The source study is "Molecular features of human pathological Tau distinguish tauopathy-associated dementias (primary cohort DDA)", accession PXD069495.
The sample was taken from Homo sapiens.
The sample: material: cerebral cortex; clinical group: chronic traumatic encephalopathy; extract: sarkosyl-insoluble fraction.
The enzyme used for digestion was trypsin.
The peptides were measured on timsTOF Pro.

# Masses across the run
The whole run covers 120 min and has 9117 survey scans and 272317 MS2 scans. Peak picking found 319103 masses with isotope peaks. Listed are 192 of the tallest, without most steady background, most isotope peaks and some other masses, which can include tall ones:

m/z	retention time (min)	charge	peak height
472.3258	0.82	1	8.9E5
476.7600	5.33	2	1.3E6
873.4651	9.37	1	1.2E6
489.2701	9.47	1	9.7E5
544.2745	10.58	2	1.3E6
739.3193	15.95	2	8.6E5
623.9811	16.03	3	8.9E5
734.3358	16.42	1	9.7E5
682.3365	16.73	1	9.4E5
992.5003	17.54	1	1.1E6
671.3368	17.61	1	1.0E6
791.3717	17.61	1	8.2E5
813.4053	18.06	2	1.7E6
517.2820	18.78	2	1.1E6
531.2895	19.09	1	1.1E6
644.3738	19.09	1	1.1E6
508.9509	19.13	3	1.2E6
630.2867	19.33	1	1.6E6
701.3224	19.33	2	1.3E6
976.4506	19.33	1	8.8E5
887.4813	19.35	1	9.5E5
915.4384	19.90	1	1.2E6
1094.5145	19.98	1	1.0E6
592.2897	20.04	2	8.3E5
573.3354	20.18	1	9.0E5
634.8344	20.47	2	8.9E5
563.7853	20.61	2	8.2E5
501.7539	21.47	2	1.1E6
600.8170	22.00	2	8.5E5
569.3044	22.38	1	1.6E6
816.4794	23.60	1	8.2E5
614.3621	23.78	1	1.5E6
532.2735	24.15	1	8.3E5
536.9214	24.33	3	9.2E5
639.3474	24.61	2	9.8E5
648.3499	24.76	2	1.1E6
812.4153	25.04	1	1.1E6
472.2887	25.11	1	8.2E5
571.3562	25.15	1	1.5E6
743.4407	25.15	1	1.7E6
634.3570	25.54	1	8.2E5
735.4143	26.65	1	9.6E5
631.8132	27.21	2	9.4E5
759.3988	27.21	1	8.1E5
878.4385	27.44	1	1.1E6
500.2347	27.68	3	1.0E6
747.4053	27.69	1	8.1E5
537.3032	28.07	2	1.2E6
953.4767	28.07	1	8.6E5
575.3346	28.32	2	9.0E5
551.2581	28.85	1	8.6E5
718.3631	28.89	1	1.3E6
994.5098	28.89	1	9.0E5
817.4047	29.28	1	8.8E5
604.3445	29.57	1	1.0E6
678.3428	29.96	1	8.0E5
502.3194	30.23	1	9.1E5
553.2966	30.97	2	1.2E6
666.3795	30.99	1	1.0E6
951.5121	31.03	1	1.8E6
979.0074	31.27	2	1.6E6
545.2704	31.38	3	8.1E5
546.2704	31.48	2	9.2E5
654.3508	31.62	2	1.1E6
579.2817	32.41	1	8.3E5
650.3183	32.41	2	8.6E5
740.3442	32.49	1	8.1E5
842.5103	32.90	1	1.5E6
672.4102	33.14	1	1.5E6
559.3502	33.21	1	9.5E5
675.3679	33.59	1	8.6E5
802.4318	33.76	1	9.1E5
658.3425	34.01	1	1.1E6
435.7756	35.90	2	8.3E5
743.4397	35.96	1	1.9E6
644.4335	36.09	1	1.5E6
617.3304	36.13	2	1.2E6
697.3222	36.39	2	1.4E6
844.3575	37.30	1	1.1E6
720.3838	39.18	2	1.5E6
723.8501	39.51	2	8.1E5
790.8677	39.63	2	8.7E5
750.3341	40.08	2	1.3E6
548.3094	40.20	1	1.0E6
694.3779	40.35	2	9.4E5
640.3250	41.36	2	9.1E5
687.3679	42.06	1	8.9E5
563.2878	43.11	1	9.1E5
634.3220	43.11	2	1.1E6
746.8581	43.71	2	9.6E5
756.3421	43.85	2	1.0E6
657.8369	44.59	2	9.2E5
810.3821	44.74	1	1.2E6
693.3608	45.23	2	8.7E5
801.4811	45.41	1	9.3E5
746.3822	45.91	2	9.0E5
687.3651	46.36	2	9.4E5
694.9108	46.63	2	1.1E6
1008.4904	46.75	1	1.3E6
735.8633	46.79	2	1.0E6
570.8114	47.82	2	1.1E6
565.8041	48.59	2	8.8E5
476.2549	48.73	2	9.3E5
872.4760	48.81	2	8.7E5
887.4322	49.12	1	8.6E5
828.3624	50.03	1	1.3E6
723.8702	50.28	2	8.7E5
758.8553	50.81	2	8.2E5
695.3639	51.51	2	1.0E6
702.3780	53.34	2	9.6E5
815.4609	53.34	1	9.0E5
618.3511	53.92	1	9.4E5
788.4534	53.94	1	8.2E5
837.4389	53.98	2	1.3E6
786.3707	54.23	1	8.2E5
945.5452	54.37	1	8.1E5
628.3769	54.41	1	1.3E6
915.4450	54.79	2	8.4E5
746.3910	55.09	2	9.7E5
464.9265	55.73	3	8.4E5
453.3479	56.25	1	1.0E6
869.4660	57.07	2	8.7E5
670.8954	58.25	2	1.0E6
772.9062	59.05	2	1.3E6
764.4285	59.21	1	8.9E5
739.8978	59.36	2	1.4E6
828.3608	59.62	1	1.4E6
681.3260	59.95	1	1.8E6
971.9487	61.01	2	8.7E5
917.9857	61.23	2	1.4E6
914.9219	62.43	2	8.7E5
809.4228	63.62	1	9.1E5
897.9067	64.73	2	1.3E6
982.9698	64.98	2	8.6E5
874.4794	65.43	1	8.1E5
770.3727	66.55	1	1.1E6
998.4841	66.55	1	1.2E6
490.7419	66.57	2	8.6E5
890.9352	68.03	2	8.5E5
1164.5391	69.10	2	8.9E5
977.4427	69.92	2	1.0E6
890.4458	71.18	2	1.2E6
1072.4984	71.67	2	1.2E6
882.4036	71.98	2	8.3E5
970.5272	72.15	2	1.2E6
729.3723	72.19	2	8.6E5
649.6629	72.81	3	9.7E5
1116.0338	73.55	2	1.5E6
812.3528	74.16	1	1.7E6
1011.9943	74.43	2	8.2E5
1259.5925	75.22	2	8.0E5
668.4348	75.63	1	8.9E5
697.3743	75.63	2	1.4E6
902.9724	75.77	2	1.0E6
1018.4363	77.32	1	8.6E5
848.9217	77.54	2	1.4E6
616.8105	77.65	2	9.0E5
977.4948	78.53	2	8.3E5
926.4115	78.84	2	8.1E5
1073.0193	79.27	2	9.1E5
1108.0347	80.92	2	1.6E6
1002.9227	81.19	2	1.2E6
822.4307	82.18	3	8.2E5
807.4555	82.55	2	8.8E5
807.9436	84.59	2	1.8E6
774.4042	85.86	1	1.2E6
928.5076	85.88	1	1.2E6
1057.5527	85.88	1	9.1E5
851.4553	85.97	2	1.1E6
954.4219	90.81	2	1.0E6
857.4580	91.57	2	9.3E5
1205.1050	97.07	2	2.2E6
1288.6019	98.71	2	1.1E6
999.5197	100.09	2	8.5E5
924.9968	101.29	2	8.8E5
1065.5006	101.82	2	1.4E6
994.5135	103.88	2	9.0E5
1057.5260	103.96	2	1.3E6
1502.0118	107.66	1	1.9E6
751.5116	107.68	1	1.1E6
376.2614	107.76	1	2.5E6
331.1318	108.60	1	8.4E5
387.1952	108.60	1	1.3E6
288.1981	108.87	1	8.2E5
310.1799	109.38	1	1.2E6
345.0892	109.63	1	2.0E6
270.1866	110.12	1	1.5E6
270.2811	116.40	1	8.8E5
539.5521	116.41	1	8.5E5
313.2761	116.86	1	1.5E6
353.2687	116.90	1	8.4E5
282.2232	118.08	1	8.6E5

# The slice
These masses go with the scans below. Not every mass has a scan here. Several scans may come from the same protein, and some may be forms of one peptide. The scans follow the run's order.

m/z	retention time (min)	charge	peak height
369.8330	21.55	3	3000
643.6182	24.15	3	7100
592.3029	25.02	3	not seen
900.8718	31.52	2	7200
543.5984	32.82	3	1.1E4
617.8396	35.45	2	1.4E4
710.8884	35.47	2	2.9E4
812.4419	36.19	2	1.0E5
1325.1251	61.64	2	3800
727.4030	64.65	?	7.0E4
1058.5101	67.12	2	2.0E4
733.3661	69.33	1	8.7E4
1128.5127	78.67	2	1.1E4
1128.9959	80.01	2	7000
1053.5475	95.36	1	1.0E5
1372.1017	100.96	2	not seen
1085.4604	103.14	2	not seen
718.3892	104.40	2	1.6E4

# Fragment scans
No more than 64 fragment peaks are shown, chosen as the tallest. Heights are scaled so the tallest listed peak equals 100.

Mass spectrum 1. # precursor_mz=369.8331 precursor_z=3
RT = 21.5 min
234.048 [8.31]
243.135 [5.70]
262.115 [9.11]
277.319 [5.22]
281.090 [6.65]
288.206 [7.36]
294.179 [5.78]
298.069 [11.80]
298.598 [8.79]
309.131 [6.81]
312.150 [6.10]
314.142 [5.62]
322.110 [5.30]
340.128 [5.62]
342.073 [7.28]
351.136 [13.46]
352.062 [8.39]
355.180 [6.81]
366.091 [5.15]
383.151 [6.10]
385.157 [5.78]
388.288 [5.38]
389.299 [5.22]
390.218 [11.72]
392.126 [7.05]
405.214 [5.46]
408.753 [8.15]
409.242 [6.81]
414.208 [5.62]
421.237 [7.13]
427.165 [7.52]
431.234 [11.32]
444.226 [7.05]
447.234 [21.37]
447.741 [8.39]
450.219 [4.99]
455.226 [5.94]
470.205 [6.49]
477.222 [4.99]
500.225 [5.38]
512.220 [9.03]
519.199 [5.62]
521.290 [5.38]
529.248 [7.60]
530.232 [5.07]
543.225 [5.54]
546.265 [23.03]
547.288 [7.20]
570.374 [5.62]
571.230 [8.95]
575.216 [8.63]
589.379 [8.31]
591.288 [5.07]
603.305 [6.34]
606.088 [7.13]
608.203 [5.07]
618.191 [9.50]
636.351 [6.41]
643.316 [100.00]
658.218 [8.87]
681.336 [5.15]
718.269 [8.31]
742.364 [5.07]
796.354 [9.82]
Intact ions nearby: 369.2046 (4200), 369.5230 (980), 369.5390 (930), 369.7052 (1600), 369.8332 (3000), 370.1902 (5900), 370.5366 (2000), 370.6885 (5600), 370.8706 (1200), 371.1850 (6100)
Peak labels:
390.218,y3 +WGK
447.234,y4 +G
681.336,y6 +FS
796.354,y7 +D
427.165,b4
718.269,b7 +FSG
Sequence: SSHDFSGWGK
Posterior probability: 30%
Lower-ranked matches: something unlisted (70%)

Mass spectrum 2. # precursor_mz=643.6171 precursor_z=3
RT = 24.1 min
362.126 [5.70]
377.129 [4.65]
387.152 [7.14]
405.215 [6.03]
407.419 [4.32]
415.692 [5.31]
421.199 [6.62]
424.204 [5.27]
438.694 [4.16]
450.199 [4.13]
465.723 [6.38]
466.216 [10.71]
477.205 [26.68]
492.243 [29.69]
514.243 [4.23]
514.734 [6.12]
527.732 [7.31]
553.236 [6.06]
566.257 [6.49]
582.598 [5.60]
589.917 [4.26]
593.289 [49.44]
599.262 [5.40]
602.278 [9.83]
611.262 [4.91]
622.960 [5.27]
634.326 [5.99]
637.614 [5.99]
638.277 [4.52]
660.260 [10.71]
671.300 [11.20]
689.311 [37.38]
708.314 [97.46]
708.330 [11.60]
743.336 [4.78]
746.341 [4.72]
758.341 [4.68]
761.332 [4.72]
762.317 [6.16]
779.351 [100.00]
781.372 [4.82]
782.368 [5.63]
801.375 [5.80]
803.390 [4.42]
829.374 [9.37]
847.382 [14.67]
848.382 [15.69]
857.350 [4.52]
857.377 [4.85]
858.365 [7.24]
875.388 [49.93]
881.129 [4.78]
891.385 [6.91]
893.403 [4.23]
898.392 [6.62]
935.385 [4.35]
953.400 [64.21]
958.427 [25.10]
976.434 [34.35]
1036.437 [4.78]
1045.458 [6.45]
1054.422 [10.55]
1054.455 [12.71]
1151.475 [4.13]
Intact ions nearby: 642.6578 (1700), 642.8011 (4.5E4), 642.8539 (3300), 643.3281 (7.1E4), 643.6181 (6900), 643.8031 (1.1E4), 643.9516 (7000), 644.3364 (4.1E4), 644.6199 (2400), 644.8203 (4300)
Peak labels:
405.215,y3 +TER
492.243,y4 +S
593.289,y5 +T
708.314,y6 +D
779.351,y7 +A
953.400,y8 +C(+71.04)
477.205,y8²⁺
1054.455,y9 +T
527.732,y9²⁺
857.350,y15²⁺
602.278,b6
689.311,b7 +S
875.388,b8 +W
976.434,b9 +T
611.262,b11²⁺ +C(+71.04)A
761.332,y7-H2O
762.317,y7-NH3
935.385,y8-H2O
1036.437,y9-H2O
671.300,b7-H2O
857.377,b8-H2O
858.365,b8-NH3
958.427,b9-H2O
660.260,b12-NH3²⁺
637.614,precursor-H2O³⁺
377.129,int. SSDS
387.152,int. PSSD
Sequence: KSPSSDSWTC(+71.04)ADTSTER
Posterior probability: 99%

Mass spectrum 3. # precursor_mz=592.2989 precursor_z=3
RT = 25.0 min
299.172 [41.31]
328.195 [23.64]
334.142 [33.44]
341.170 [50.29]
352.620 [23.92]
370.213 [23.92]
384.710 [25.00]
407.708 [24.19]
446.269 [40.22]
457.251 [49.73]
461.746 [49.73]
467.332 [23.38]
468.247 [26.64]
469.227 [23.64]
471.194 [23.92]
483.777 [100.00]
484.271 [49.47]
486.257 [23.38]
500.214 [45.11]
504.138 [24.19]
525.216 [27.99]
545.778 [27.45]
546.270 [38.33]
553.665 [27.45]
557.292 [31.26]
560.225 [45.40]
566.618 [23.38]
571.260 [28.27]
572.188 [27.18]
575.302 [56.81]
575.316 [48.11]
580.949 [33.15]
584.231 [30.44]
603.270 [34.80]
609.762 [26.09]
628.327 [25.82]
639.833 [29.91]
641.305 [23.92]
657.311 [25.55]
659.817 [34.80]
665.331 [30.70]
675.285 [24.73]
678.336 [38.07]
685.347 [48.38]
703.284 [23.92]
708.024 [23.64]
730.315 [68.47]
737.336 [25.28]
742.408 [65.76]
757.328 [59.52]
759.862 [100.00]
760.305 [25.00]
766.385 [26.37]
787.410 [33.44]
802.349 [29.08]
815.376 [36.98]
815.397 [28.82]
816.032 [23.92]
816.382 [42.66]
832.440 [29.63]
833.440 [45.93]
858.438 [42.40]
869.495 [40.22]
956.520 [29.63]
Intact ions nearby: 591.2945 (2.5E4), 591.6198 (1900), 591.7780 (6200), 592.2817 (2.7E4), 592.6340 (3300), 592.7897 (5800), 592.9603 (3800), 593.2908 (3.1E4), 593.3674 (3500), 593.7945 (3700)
Peak labels:
446.269,y4
575.302,y5 +E
832.440,y7 +EK
603.270,y10²⁺ +DEE
659.817,y11²⁺ +L
759.862,y13²⁺ +AE
328.195,b3 +KQA
685.347,b6 +ELD
407.708,b7²⁺ +E
557.292,y5-H2O
815.376,y14-NH3²⁺
Sequence: KQAELDEEEKEIDAK
Posterior probability: 99%

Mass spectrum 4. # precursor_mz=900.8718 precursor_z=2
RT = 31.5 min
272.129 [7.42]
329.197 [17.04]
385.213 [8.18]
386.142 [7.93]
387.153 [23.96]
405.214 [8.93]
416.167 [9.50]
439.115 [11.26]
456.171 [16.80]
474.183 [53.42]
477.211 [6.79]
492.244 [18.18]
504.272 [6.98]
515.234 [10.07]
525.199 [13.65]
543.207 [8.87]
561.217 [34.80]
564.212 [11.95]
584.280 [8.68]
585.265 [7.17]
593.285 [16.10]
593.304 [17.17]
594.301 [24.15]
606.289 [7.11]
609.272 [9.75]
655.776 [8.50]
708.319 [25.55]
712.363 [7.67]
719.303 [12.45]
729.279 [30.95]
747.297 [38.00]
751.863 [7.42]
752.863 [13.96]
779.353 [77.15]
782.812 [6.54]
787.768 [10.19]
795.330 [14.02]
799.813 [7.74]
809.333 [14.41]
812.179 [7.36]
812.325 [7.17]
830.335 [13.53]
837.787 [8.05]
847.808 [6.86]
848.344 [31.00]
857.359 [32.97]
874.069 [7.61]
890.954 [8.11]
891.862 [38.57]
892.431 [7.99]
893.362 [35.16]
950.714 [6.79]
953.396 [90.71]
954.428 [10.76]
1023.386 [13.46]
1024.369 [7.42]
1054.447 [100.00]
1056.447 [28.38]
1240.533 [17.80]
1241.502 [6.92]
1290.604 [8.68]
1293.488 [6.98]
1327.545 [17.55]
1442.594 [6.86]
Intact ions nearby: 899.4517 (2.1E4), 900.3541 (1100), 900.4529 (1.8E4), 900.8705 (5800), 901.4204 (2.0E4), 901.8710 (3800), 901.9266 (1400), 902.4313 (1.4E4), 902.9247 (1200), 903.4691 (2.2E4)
Against scan 2, the neutral mass is about 128.10 Da lighter. Shared peaks include scan 2's y4, y5, y6, y7, y8, y8²⁺, y9 and y15²⁺. Shifted by that mass: scan 2's b6 to 474.183 (b5 here), b7 to 561.217 (b6 here), b8 to 747.297 (b7 here), b9 to 848.344 (b8 here).
Peak labels:
405.214,y3 +TER
492.244,y4 +S
593.285,y5 +T
708.319,y6 +D
779.353,y7 +A
953.396,y8 +C(+71.04)
477.211,y8²⁺
1054.447,y9 +T
1240.533,y10 +W
1327.545,y11 +S
1442.594,y12 +D
857.359,y15²⁺ +PSS
272.129,b3 +SPS
474.183,b5 +SD
561.217,b6 +S
747.297,b7 +W
848.344,b8 +T
655.776,y11-NH3²⁺
799.813,y14-H2O²⁺
456.171,b5-H2O
543.207,b6-H2O
729.279,b7-H2O
830.335,b8-H2O
719.303,a7
891.862,precursor-H2O²⁺
387.153,int. PSSD
Sequence: SPSSDSWTC(+71.04)ADTSTER
Posterior probability: 99%

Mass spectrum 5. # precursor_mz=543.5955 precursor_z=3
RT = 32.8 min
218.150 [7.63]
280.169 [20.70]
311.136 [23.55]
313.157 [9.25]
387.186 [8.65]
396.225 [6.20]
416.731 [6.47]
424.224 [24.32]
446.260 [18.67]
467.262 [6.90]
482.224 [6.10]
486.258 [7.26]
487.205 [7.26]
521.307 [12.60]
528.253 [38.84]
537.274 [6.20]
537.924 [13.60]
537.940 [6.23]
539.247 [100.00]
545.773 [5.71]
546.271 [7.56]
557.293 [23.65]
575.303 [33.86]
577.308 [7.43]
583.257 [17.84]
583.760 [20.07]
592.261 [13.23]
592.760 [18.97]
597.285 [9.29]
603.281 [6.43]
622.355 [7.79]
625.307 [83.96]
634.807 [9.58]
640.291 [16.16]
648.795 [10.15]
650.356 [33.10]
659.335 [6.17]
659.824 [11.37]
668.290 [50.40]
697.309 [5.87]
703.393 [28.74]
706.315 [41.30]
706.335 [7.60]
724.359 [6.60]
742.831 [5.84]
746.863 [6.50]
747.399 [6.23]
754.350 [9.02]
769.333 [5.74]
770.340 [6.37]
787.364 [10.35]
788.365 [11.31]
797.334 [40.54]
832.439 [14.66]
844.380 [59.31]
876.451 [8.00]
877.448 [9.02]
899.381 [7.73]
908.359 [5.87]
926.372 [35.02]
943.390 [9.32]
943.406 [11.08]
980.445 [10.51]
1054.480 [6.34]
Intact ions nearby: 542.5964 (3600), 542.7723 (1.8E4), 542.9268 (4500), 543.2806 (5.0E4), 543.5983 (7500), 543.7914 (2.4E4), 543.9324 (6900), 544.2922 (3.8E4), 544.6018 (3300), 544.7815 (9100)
Compared with scan 3, the neutral mass is about 146.11 Da lighter. Shared peaks include scan 3's y4, y5, y7, y10²⁺ and y11²⁺. Shifted by that mass: that scan's b6 to 539.247 (b5 here).
Peak labels:
218.150,y2 +AK
446.260,y4 +ID
575.303,y5 +E
703.393,y6 +K
832.439,y7 +E
416.731,y7²⁺
545.773,y9²⁺ +EE
603.281,y10²⁺ +D
659.824,y11²⁺ +L
311.136,b3 +QAE(-18.01)
424.224,b4 +L
539.247,b5 +D
668.290,b6 +E
797.334,b7 +E
926.372,b8 +E
1054.480,b9 +K
592.261,b10²⁺ +E
648.795,b11²⁺ +I
706.315,b12²⁺ +D
557.293,y5-H2O
706.335,y12-H2O²⁺
908.359,b8-H2O
583.257,b10-H2O²⁺
640.291,b11-NH3²⁺
697.309,b12-H2O²⁺
396.225,a4
769.333,a7
537.924,precursor-NH3³⁺
387.186,int. EEK
486.258,int. KEID
487.205,int. LDEE
546.271,y9²⁺ isotope
583.760,b10-H2O²⁺ isotope
592.760,b10²⁺ isotope
Sequence: QAE(-18.01)LDEEEKEIDAK
Posterior probability: 85%
Lower-ranked matches: something unlisted (15%)

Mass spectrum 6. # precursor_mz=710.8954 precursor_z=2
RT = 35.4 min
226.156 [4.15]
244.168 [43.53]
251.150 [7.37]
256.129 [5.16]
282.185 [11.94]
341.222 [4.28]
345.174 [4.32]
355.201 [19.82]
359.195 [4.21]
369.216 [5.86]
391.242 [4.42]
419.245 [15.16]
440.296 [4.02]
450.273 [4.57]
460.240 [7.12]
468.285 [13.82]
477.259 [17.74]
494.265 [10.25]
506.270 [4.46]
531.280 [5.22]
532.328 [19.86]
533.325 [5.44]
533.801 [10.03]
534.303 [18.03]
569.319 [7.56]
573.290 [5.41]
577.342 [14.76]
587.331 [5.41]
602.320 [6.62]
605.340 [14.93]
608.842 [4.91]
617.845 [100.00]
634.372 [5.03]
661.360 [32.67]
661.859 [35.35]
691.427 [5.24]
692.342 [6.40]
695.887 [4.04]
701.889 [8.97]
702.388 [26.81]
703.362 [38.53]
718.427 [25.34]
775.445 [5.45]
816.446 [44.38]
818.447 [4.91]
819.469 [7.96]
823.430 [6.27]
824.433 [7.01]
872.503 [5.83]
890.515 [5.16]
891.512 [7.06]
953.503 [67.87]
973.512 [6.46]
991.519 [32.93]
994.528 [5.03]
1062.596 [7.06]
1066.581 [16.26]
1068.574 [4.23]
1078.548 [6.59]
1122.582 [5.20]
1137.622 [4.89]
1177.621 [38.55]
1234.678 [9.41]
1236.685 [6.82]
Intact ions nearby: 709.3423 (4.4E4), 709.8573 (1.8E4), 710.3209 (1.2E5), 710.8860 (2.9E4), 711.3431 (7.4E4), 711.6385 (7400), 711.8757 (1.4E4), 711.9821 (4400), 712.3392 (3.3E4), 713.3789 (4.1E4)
Peak labels:
244.168,y2 +PK
359.195,y3 +D
460.240,y4 +T
531.280,y5 +A
602.320,y6 +A
703.362,y7 +T
816.446,y8 +I
953.503,y9 +H
477.259,y9²⁺
1066.581,y10 +I
533.801,y10²⁺
1137.622,y11 +A
569.319,y11²⁺
1234.678,y12 +P
617.845,y12²⁺
661.360,y13²⁺ +S
355.201,b4
468.285,b5 +I
605.340,b6 +H
718.427,b7 +I
819.469,b8 +T
890.515,b9 +A
1062.596,b11 +AT
1177.621,b12 +D
226.156,y2-H2O
608.842,y12-H2O²⁺
450.273,b5-H2O
587.331,b6-H2O
872.503,b9-H2O
701.889,precursor-H2O²⁺
702.388,precursor-NH3²⁺
251.150,int. IH
256.129,int. SPA
369.216,int. SPAI
532.328,int. PAIHI
661.859,y13²⁺ isotope
Sequence: VSPAIHITAATDPK
Posterior probability: 99%

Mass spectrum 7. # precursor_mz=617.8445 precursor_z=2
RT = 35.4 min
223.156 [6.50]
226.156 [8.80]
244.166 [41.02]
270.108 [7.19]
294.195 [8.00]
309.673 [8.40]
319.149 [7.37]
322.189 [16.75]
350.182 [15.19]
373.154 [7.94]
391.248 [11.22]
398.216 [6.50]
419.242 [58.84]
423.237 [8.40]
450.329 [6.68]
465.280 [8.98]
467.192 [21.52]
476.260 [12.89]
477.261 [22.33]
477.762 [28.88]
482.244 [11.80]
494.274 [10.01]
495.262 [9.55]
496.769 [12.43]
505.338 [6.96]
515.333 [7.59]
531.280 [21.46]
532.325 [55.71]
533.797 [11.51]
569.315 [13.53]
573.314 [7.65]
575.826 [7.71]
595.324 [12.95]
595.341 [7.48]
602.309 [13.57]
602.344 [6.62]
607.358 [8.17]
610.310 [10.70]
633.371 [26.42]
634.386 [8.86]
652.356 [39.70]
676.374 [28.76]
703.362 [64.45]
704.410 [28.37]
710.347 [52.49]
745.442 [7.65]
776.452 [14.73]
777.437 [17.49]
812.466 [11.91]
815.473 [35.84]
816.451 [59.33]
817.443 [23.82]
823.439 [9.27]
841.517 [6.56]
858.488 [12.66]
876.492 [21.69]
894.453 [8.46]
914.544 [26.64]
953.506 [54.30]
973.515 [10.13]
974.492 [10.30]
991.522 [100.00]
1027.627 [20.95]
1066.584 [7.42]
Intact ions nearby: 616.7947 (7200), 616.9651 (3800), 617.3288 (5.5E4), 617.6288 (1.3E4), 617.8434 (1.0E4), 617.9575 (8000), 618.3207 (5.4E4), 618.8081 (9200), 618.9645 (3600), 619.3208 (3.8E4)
Against scan 6, the neutral mass is about 186.10 Da lighter. The two peak together, so the shorter may have broken off the longer in the ion source. The peaks in common include scan 6's y6, y7, y8, y9, y9²⁺, y10, y10²⁺ and y11²⁺. Moved by the same mass: scan 6's b6 to 419.242 (b4 here), b7 to 532.325 (b5 here), b8 to 633.371 (b6 here), b9 to 704.410 (b7 here), b11 to 876.492 (b9 here).
Peak labels:
244.166,y2 +PK
531.280,y5 +ATD
602.309,y6 +A
703.362,y7 +T
816.451,y8 +I
953.506,y9 +H
477.261,y9²⁺
1066.584,y10 +I
533.797,y10²⁺
569.315,y11²⁺ +A
419.242,b4
532.325,b5 +I
633.371,b6 +T
704.410,b7 +A
876.492,b9 +AT
991.522,b10 +D
226.156,y2-H2O
858.488,b9-H2O
973.515,b10-H2O
391.248,a4
322.189,int. AIH
423.237,int. HITA
465.280,int. IHIT
Sequence: PAIHITAATDPK
Posterior probability: 99%

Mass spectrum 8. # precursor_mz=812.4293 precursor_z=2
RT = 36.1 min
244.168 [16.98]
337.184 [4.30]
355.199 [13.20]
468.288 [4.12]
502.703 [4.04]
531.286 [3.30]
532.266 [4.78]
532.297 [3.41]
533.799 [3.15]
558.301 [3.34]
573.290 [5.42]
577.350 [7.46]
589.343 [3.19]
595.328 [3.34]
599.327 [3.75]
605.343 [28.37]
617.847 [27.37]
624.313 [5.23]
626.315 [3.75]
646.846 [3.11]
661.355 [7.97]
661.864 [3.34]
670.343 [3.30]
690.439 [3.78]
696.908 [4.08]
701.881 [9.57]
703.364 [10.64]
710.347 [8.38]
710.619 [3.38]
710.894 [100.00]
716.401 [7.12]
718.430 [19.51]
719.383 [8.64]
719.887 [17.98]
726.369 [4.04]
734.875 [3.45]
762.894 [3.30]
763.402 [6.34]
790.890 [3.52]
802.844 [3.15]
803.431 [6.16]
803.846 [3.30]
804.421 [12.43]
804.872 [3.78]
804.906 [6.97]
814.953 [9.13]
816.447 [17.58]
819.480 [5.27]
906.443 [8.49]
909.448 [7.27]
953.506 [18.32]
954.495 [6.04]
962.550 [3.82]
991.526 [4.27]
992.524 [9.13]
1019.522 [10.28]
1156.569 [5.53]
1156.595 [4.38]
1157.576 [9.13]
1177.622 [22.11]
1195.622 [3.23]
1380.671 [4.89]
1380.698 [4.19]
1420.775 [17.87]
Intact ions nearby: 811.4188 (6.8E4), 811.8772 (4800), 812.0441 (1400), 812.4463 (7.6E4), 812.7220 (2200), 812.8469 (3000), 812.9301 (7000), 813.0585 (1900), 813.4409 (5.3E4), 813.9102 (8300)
Relative to scan 6, this peptide measures about 203.07 Da heavier. Shared peaks include scan 6's b4, b5, b6, b7, b8 and y2. Moved by the same mass, divided by the ion's charge: scan 6's b12 to 1380.698, y7 to 906.443, y8 to 1019.522, y9 to 1156.595, y12²⁺ to 719.383.
Peak labels:
244.168,y2 +PK
906.443,y7
1019.522,y8 +I
1156.595,y9 +H
719.383,y12²⁺ +PAI
762.894,y13²⁺ +S
355.199,b4
468.288,b5 +I
605.343,b6 +H
718.430,b7 +I
819.480,b8 +T
1380.698,b12
661.864,y11-H2O²⁺
337.184,b4-H2O
577.350,a6
803.431,precursor-H2O²⁺
Sequence: VSPAIHITAAT(+203.08)DPK
Posterior probability: 55%
Lower-ranked matches: VSPAIHIT(+203.08)AATDPK (25%); something unlisted (20%)

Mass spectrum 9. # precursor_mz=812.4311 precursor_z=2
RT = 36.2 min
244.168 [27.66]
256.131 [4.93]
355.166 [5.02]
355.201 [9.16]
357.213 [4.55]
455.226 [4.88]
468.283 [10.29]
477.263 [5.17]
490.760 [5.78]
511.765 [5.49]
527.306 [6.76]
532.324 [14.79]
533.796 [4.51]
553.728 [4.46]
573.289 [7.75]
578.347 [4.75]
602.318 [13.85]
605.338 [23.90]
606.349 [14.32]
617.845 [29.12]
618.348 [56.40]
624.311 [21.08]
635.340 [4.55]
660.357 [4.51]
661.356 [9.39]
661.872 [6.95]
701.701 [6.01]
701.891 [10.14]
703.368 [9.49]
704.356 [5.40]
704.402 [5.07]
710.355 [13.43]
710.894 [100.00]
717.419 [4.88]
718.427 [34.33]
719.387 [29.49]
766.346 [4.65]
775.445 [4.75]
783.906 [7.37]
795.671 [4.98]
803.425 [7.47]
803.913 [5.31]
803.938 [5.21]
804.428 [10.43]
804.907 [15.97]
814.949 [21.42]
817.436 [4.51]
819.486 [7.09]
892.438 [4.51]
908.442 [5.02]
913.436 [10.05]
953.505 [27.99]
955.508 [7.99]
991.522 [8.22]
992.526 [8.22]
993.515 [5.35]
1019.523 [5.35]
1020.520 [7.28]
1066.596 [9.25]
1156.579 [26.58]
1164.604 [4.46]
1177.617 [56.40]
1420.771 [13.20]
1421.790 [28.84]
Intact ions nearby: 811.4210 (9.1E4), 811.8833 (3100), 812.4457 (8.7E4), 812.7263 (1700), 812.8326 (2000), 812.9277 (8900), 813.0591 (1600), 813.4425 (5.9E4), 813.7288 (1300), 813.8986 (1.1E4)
Relative to scan 6, the neutral mass is about 203.07 Da heavier. Recurring here: that scan's b4, b5, b6, b7, y2 and y6. Moved by the same mass, divided by the ion's charge: scan 6's y8 to 1019.523, y9 to 1156.579, y10²⁺ to 635.340, y12²⁺ to 719.387.
Peak labels:
244.168,y2 +PK
602.318,y6
1019.523,y8 +IT(+203.08)
1156.579,y9 +H
635.340,y10²⁺ +I
719.387,y12²⁺ +PA
355.201,b4
468.283,b5 +I
605.338,b6 +H
718.427,b7 +I
1164.604,b10 +T(+203.08)AA
803.425,precursor-H2O²⁺
803.913,precursor-NH3²⁺
256.131,int. SPA
532.324,int. PAIHI
Sequence: VSPAIHIT(+203.08)AATDPK
Posterior probability: 75%
Lower-ranked matches: VSPAIHITAAT(+203.08)DPK (10%); something unlisted (15%)

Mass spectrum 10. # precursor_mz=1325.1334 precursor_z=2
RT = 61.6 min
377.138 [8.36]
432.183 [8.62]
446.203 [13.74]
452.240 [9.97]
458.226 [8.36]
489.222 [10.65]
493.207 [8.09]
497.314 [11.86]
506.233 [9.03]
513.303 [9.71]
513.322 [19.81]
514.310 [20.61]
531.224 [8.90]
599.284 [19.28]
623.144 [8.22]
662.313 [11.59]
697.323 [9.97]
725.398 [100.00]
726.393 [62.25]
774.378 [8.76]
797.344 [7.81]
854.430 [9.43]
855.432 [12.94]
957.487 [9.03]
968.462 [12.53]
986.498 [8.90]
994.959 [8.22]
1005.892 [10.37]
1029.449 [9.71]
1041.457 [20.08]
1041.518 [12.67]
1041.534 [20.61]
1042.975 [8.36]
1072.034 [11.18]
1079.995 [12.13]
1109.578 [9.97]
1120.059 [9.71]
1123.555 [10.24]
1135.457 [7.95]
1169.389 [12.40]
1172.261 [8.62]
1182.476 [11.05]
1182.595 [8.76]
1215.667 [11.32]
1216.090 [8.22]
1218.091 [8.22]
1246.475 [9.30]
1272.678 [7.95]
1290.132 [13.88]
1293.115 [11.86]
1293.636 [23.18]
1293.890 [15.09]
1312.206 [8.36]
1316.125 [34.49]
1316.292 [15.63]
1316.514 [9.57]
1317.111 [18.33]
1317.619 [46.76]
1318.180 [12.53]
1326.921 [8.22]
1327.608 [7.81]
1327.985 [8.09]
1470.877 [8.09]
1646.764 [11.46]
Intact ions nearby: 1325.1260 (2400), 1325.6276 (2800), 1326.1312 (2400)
Peak labels:
513.322,y4
725.398,y6 +PD
854.430,y7 +E
1182.595,y10 +VQT
1216.090,y22²⁺
662.313,b7
1120.059,y20-H2O²⁺
531.224,b6-H2O
986.498,b10-H2O
1293.115,precursor-CH4SO²⁺
1316.125,precursor-H2O²⁺
458.226,int. VQTE
Sequence: AM(+15.99)SSVGIQTISDC(+71.04)SVQTEPDQLPR
Posterior probability: 90%

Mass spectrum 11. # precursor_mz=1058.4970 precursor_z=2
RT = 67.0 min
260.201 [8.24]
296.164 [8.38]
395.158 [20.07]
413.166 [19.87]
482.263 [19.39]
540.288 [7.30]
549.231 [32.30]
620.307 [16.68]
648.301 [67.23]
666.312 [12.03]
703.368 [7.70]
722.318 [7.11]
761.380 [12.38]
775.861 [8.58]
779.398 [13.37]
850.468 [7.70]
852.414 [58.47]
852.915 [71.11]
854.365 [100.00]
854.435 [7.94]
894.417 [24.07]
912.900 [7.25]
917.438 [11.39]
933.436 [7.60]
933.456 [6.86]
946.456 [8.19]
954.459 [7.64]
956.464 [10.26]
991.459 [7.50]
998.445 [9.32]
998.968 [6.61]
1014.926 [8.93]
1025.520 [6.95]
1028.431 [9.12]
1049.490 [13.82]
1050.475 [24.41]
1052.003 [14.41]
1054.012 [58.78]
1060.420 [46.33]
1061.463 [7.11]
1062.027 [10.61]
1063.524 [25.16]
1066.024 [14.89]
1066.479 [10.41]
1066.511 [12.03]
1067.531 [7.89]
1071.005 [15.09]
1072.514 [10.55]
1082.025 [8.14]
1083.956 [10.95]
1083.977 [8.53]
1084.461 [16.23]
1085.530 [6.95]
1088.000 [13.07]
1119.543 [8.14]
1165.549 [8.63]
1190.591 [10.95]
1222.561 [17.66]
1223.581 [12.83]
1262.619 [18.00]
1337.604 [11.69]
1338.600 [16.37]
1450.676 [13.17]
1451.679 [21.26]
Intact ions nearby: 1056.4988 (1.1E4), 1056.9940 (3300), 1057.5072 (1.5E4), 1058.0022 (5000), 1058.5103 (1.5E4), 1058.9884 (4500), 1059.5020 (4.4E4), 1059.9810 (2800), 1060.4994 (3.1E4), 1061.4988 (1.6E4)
Peak labels:
854.365,y6
1165.549,y9 +PTL
1222.561,y10 +G
1337.604,y11 +D
1450.676,y12 +L
852.414,y15²⁺ +PGV
413.166,b4
666.312,b7 +PGV
779.398,b8 +L
894.417,b9 +D
1262.619,b13
1050.475,y8-H2O
395.158,b4-H2O
549.231,b6-H2O
648.301,b7-H2O
761.380,b8-H2O
933.436,b10-H2O
1049.490,precursor-H2O²⁺
482.263,int. PGVLD
852.915,y15²⁺ isotope
1338.600,y11 isotope
1451.679,y12 isotope
Sequence: EPGEPGVLDGPTLPC(+71.04)C(+71.04)YAR
Posterior probability: 90%

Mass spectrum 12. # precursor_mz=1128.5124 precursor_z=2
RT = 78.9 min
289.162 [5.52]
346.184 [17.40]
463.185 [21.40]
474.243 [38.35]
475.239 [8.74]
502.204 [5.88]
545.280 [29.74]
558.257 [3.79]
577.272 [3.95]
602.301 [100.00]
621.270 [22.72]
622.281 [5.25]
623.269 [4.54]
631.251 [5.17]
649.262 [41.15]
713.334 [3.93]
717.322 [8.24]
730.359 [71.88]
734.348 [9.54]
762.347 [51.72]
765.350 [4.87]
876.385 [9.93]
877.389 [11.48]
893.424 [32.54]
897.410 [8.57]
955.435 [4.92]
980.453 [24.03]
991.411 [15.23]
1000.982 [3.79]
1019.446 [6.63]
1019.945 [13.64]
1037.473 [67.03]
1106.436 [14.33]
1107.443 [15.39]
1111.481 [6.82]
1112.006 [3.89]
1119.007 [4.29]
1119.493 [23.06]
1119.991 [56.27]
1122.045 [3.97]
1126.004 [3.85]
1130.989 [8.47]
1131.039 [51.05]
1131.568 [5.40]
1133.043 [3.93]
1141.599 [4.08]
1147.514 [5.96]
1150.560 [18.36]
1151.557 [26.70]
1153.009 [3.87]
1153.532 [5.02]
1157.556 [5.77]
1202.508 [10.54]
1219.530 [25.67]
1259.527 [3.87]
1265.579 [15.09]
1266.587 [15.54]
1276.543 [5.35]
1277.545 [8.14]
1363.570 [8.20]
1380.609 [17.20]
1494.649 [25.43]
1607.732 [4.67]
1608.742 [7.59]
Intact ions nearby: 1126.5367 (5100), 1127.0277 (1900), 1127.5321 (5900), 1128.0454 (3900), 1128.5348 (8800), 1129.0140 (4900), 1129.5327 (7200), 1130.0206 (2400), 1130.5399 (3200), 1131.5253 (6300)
Peak labels:
289.162,y2 +NR
346.184,y3 +G
474.243,y4 +Q
545.280,y5 +A
602.301,y6 +G
730.359,y7 +Q
893.424,y8 +Y
980.453,y9 +S
1037.473,y10 +G
1150.560,y11 +L
1265.579,y12 +D
1380.609,y13 +D
1494.649,y14 +N
1607.732,y15 +L
897.410,y16²⁺ +W
1019.446,y18²⁺ +ED
463.185,b4
649.262,b5 +W
762.347,b6 +L
876.385,b7 +N
991.411,b8 +D
1106.436,b9 +D
1219.530,b10 +L
1276.543,b11 +G
1363.570,b12 +S
713.334,y7-NH3
631.251,b5-H2O
1202.508,b10-NH3
1259.527,b11-NH3
621.270,a5
734.348,a6
1119.493,precursor-H2O²⁺
1119.991,precursor-NH3²⁺
1019.945,y18²⁺ isotope
1107.443,b9 isotope
1266.587,y12 isotope
1277.545,b11 isotope
1608.742,y15 isotope
Sequence: AFEDWLNDDLGSYQGAQGNR
Posterior probability: 99%

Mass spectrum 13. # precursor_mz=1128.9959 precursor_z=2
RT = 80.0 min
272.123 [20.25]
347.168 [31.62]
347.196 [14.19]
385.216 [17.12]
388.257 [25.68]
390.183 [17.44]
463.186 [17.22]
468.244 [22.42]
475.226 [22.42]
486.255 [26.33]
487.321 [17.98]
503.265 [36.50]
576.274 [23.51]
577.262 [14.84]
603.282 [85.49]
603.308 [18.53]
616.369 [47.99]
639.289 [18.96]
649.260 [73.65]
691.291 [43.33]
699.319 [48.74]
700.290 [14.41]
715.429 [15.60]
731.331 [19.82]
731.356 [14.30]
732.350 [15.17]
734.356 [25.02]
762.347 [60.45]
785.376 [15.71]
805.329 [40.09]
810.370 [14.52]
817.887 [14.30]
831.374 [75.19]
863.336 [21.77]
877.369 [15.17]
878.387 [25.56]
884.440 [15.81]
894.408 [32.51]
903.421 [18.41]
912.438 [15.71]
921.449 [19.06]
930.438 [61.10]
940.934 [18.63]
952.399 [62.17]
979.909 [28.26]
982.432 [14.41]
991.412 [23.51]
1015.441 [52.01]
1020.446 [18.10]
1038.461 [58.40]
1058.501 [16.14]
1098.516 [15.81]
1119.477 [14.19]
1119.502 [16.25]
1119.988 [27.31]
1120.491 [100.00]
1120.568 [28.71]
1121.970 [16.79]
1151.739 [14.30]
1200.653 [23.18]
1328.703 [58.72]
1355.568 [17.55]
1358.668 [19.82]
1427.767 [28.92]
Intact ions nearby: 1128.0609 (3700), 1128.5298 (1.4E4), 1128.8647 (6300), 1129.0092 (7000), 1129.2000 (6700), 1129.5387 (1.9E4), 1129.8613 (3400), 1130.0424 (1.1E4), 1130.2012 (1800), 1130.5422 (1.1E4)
Compared with scan 12, the neutral mass is about 0.97 Da heavier. Shared peaks include that scan's b4, b5, b6 and b8. Shifted by that mass: scan 12's y6 to 603.282, y7 to 731.331, y8 to 894.408, y10 to 1038.461.
Peak labels:
347.168,y3 +GN(+0.98)R
475.226,y4 +Q
603.282,y6 +GA
731.331,y7 +Q
894.408,y8 +Y
1038.461,y10 +GS
576.274,y11²⁺ +L
691.291,y13²⁺ +DD
463.186,b4
649.260,b5 +W
762.347,b6 +L
991.412,b8 +ND
877.369,y8-NH3
1020.446,y10-H2O
1119.988,precursor-H2O²⁺
1120.491,precursor-NH3²⁺
Sequence: AFEDWLNDDLGSYQGAQGN(+0.98)R
Posterior probability: 75%
Lower-ranked matches: AFEDWLNDDLGSYQGAQGNR(+0.98) (10%)

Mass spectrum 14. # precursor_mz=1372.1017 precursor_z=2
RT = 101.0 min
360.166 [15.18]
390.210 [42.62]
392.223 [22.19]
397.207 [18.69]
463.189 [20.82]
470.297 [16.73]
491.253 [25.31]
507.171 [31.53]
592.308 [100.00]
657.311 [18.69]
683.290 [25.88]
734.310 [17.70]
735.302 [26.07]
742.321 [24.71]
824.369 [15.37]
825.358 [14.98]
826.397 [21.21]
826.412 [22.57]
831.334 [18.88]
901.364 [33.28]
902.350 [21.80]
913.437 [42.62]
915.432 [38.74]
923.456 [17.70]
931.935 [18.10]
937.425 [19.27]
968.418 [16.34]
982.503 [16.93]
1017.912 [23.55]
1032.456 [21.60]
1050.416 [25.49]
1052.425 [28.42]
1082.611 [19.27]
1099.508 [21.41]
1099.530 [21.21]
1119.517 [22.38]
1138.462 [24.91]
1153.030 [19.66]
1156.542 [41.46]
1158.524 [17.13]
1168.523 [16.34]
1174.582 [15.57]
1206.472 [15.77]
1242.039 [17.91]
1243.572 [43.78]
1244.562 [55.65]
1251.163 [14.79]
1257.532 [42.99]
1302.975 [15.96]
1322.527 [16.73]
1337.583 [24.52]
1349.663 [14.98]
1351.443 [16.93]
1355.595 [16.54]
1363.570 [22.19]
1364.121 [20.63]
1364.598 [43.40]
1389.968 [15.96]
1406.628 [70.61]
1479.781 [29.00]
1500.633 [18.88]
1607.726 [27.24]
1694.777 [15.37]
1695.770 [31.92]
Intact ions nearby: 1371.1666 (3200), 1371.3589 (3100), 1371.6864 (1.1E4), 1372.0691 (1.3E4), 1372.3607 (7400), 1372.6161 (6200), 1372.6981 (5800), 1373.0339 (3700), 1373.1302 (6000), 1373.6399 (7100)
Peak labels:
390.210,y4
491.253,y5 +T
592.308,y6 +T
826.412,y8 +SF
913.437,y9 +S
1099.508,y10 +W
1156.542,y11 +G
1243.572,y12 +S
1406.628,y13 +Y
507.171,b4
734.310,b6 +LN
1050.416,b9 +NAM
1337.583,b12 +SSL
1500.633,b13 +Y
901.364,b8-H2O
902.350,b8-NH3
1206.472,b11-H2O
1363.570,precursor-NH3²⁺
Sequence: EDDFLNNAMSSLYSGWSSFTTGASR
Posterior probability: 99%

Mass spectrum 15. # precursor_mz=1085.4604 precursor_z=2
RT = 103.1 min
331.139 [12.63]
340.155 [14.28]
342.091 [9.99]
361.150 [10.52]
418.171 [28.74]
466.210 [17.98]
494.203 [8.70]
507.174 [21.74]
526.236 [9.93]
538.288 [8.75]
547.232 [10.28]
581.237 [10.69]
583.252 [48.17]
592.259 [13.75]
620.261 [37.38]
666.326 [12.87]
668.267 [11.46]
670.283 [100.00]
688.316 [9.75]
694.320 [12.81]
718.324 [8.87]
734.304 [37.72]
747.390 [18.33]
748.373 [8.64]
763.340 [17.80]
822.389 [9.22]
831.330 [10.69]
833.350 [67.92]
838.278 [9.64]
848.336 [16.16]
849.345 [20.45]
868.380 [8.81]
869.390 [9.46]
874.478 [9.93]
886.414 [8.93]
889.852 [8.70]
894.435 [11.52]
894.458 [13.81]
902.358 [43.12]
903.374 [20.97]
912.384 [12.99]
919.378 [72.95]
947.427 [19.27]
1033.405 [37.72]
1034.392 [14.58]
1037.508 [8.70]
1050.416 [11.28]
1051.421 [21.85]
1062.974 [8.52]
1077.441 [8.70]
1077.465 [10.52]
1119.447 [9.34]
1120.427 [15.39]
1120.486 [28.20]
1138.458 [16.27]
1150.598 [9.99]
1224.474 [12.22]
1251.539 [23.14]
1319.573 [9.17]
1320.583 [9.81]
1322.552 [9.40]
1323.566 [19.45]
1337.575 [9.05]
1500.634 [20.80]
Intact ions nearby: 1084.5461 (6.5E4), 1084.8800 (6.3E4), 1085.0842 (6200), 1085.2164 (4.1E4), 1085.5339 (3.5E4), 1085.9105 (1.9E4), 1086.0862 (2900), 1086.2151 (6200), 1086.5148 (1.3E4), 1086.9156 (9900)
Against scan 14, the neutral mass is about 573.28 Da lighter. Shared peaks include that scan's b4, b6, b9, b12 and b13. Shifted by that mass: scan 14's y9 to 340.155 (y3 here), y10 to 526.236 (y4 here), y11 to 583.252 (y5 here), y12 to 670.283 (y6 here), y13 to 833.350 (y7 here).
Peak labels:
340.155,y3 +SSF
526.236,y4 +W
583.252,y5 +G
670.283,y6 +S
833.350,y7 +Y
1120.486,y10 +SSL
1251.539,y11 +M
1322.552,y12 +A
507.174,b4
620.261,b5 +L
734.304,b6 +N
848.336,b7 +N
919.378,b8 +A
1050.416,b9 +M
1224.474,b11 +SS
1337.575,b12 +L
1500.634,b13 +Y
342.091,b3-H2O
831.330,b7-NH3
902.358,b8-NH3
1033.405,b9-NH3
1119.447,b10-H2O
1120.427,b10-NH3
1319.573,b12-H2O
592.259,a5
331.139,int. SGW
361.150,int. WSS
418.171,int. SGWS
494.203,int. YSGW
1320.583,b12-H2O isotope
Sequence: EDDFLNNAMSSLYSGWSSF
Posterior probability: 99%

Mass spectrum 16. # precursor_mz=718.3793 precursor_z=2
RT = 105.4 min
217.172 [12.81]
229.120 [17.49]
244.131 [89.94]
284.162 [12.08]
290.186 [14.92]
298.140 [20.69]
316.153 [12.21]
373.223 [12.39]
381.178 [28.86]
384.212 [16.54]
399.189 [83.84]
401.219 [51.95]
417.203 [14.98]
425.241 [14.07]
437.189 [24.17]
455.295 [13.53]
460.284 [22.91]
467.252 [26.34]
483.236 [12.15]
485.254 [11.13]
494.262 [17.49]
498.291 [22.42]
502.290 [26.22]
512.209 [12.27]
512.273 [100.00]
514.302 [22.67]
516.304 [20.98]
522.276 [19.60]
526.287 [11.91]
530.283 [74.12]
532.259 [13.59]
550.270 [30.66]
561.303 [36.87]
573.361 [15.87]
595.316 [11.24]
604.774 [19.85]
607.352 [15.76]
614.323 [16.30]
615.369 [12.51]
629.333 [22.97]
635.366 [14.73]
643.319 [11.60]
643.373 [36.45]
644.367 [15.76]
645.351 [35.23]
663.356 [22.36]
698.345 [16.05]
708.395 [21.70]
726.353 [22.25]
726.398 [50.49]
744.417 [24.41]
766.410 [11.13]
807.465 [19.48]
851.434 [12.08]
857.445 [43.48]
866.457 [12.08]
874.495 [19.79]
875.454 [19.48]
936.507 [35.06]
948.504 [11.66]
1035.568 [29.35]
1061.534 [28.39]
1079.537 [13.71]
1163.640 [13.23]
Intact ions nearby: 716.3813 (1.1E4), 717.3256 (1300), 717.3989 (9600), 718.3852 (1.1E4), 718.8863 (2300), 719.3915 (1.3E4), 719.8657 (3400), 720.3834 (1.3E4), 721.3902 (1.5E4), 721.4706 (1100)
Peak labels:
244.131,y2 +PQ
561.303,y5 +FGL
229.120,b2 +DL
316.153,b3 +S
417.203,b4 +T
530.283,b5 +L
643.373,b6 +L
744.417,b7 +T
875.454,b8 +M
1079.537,b10 +FG
298.140,b3-H2O
399.189,b4-H2O
512.273,b5-H2O
726.398,b7-H2O
857.445,b8-H2O
1061.534,b10-H2O
502.290,a5
437.189,int. TMFG
Sequence: DLSTLLTMFGLPQ
Posterior probability: 99%

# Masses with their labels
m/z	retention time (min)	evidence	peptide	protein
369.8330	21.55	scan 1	SSHDFSGWGK (only a guess)	BSN, if the peptide is right
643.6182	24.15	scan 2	KSPSSDSWTC(+71.04)ADTSTER	ARFGAP1
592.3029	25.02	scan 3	KQAELDEEEKEIDAK	BSN (or a close relative)
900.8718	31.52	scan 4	SPSSDSWTC(+71.04)ADTSTER	ARFGAP1
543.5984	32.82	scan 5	QAE(-18.01)LDEEEKEIDAK	BSN (or a close relative)
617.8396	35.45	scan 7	PAIHITAATDPK	BSN
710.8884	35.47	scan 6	VSPAIHITAATDPK	BSN
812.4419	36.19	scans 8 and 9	VSPAIHIT(+203.08)AATDPK (uncertain)	BSN, if the peptide is right
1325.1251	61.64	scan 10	AM(+15.99)SSVGIQTISDC(+71.04)SVQTEPDQLPR	BSN
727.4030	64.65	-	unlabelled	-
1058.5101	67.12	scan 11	EPGEPGVLDGPTLPC(+71.04)C(+71.04)YAR	BSN
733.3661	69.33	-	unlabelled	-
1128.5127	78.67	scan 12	AFEDWLNDDLGSYQGAQGNR	ARFGAP1
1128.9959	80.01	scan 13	AFEDWLNDDLGSYQGAQGN(+0.98)R (site uncertain)	ARFGAP1
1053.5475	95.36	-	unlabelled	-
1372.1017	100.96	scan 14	EDDFLNNAMSSLYSGWSSFTTGASR	ARFGAP1
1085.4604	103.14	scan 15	EDDFLNNAMSSLYSGWSSF	ARFGAP1
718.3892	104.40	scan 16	DLSTLLTMFGLPQ	PEX5

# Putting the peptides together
- Scans 2, 4, 12, 13, 14 and 15: 5 peptides of ADP-ribosylation factor GTPase-activating protein 1 (ARFGAP1, Q8N6T3). These scans cover residues 163-182, 196-220 and 342-358 of its 406 residues.
- Scans 3, 5, 6, 7, 10 and 11: 6 peptides of Protein bassoon (BSN, Q9UPA5). These scans cover residues 2660-2697, 2961-2975 and 3268-3286 of its 3926 residues. 2 of the peptides could also come from a close relative. Scans 1, 8 and 9 may belong here too.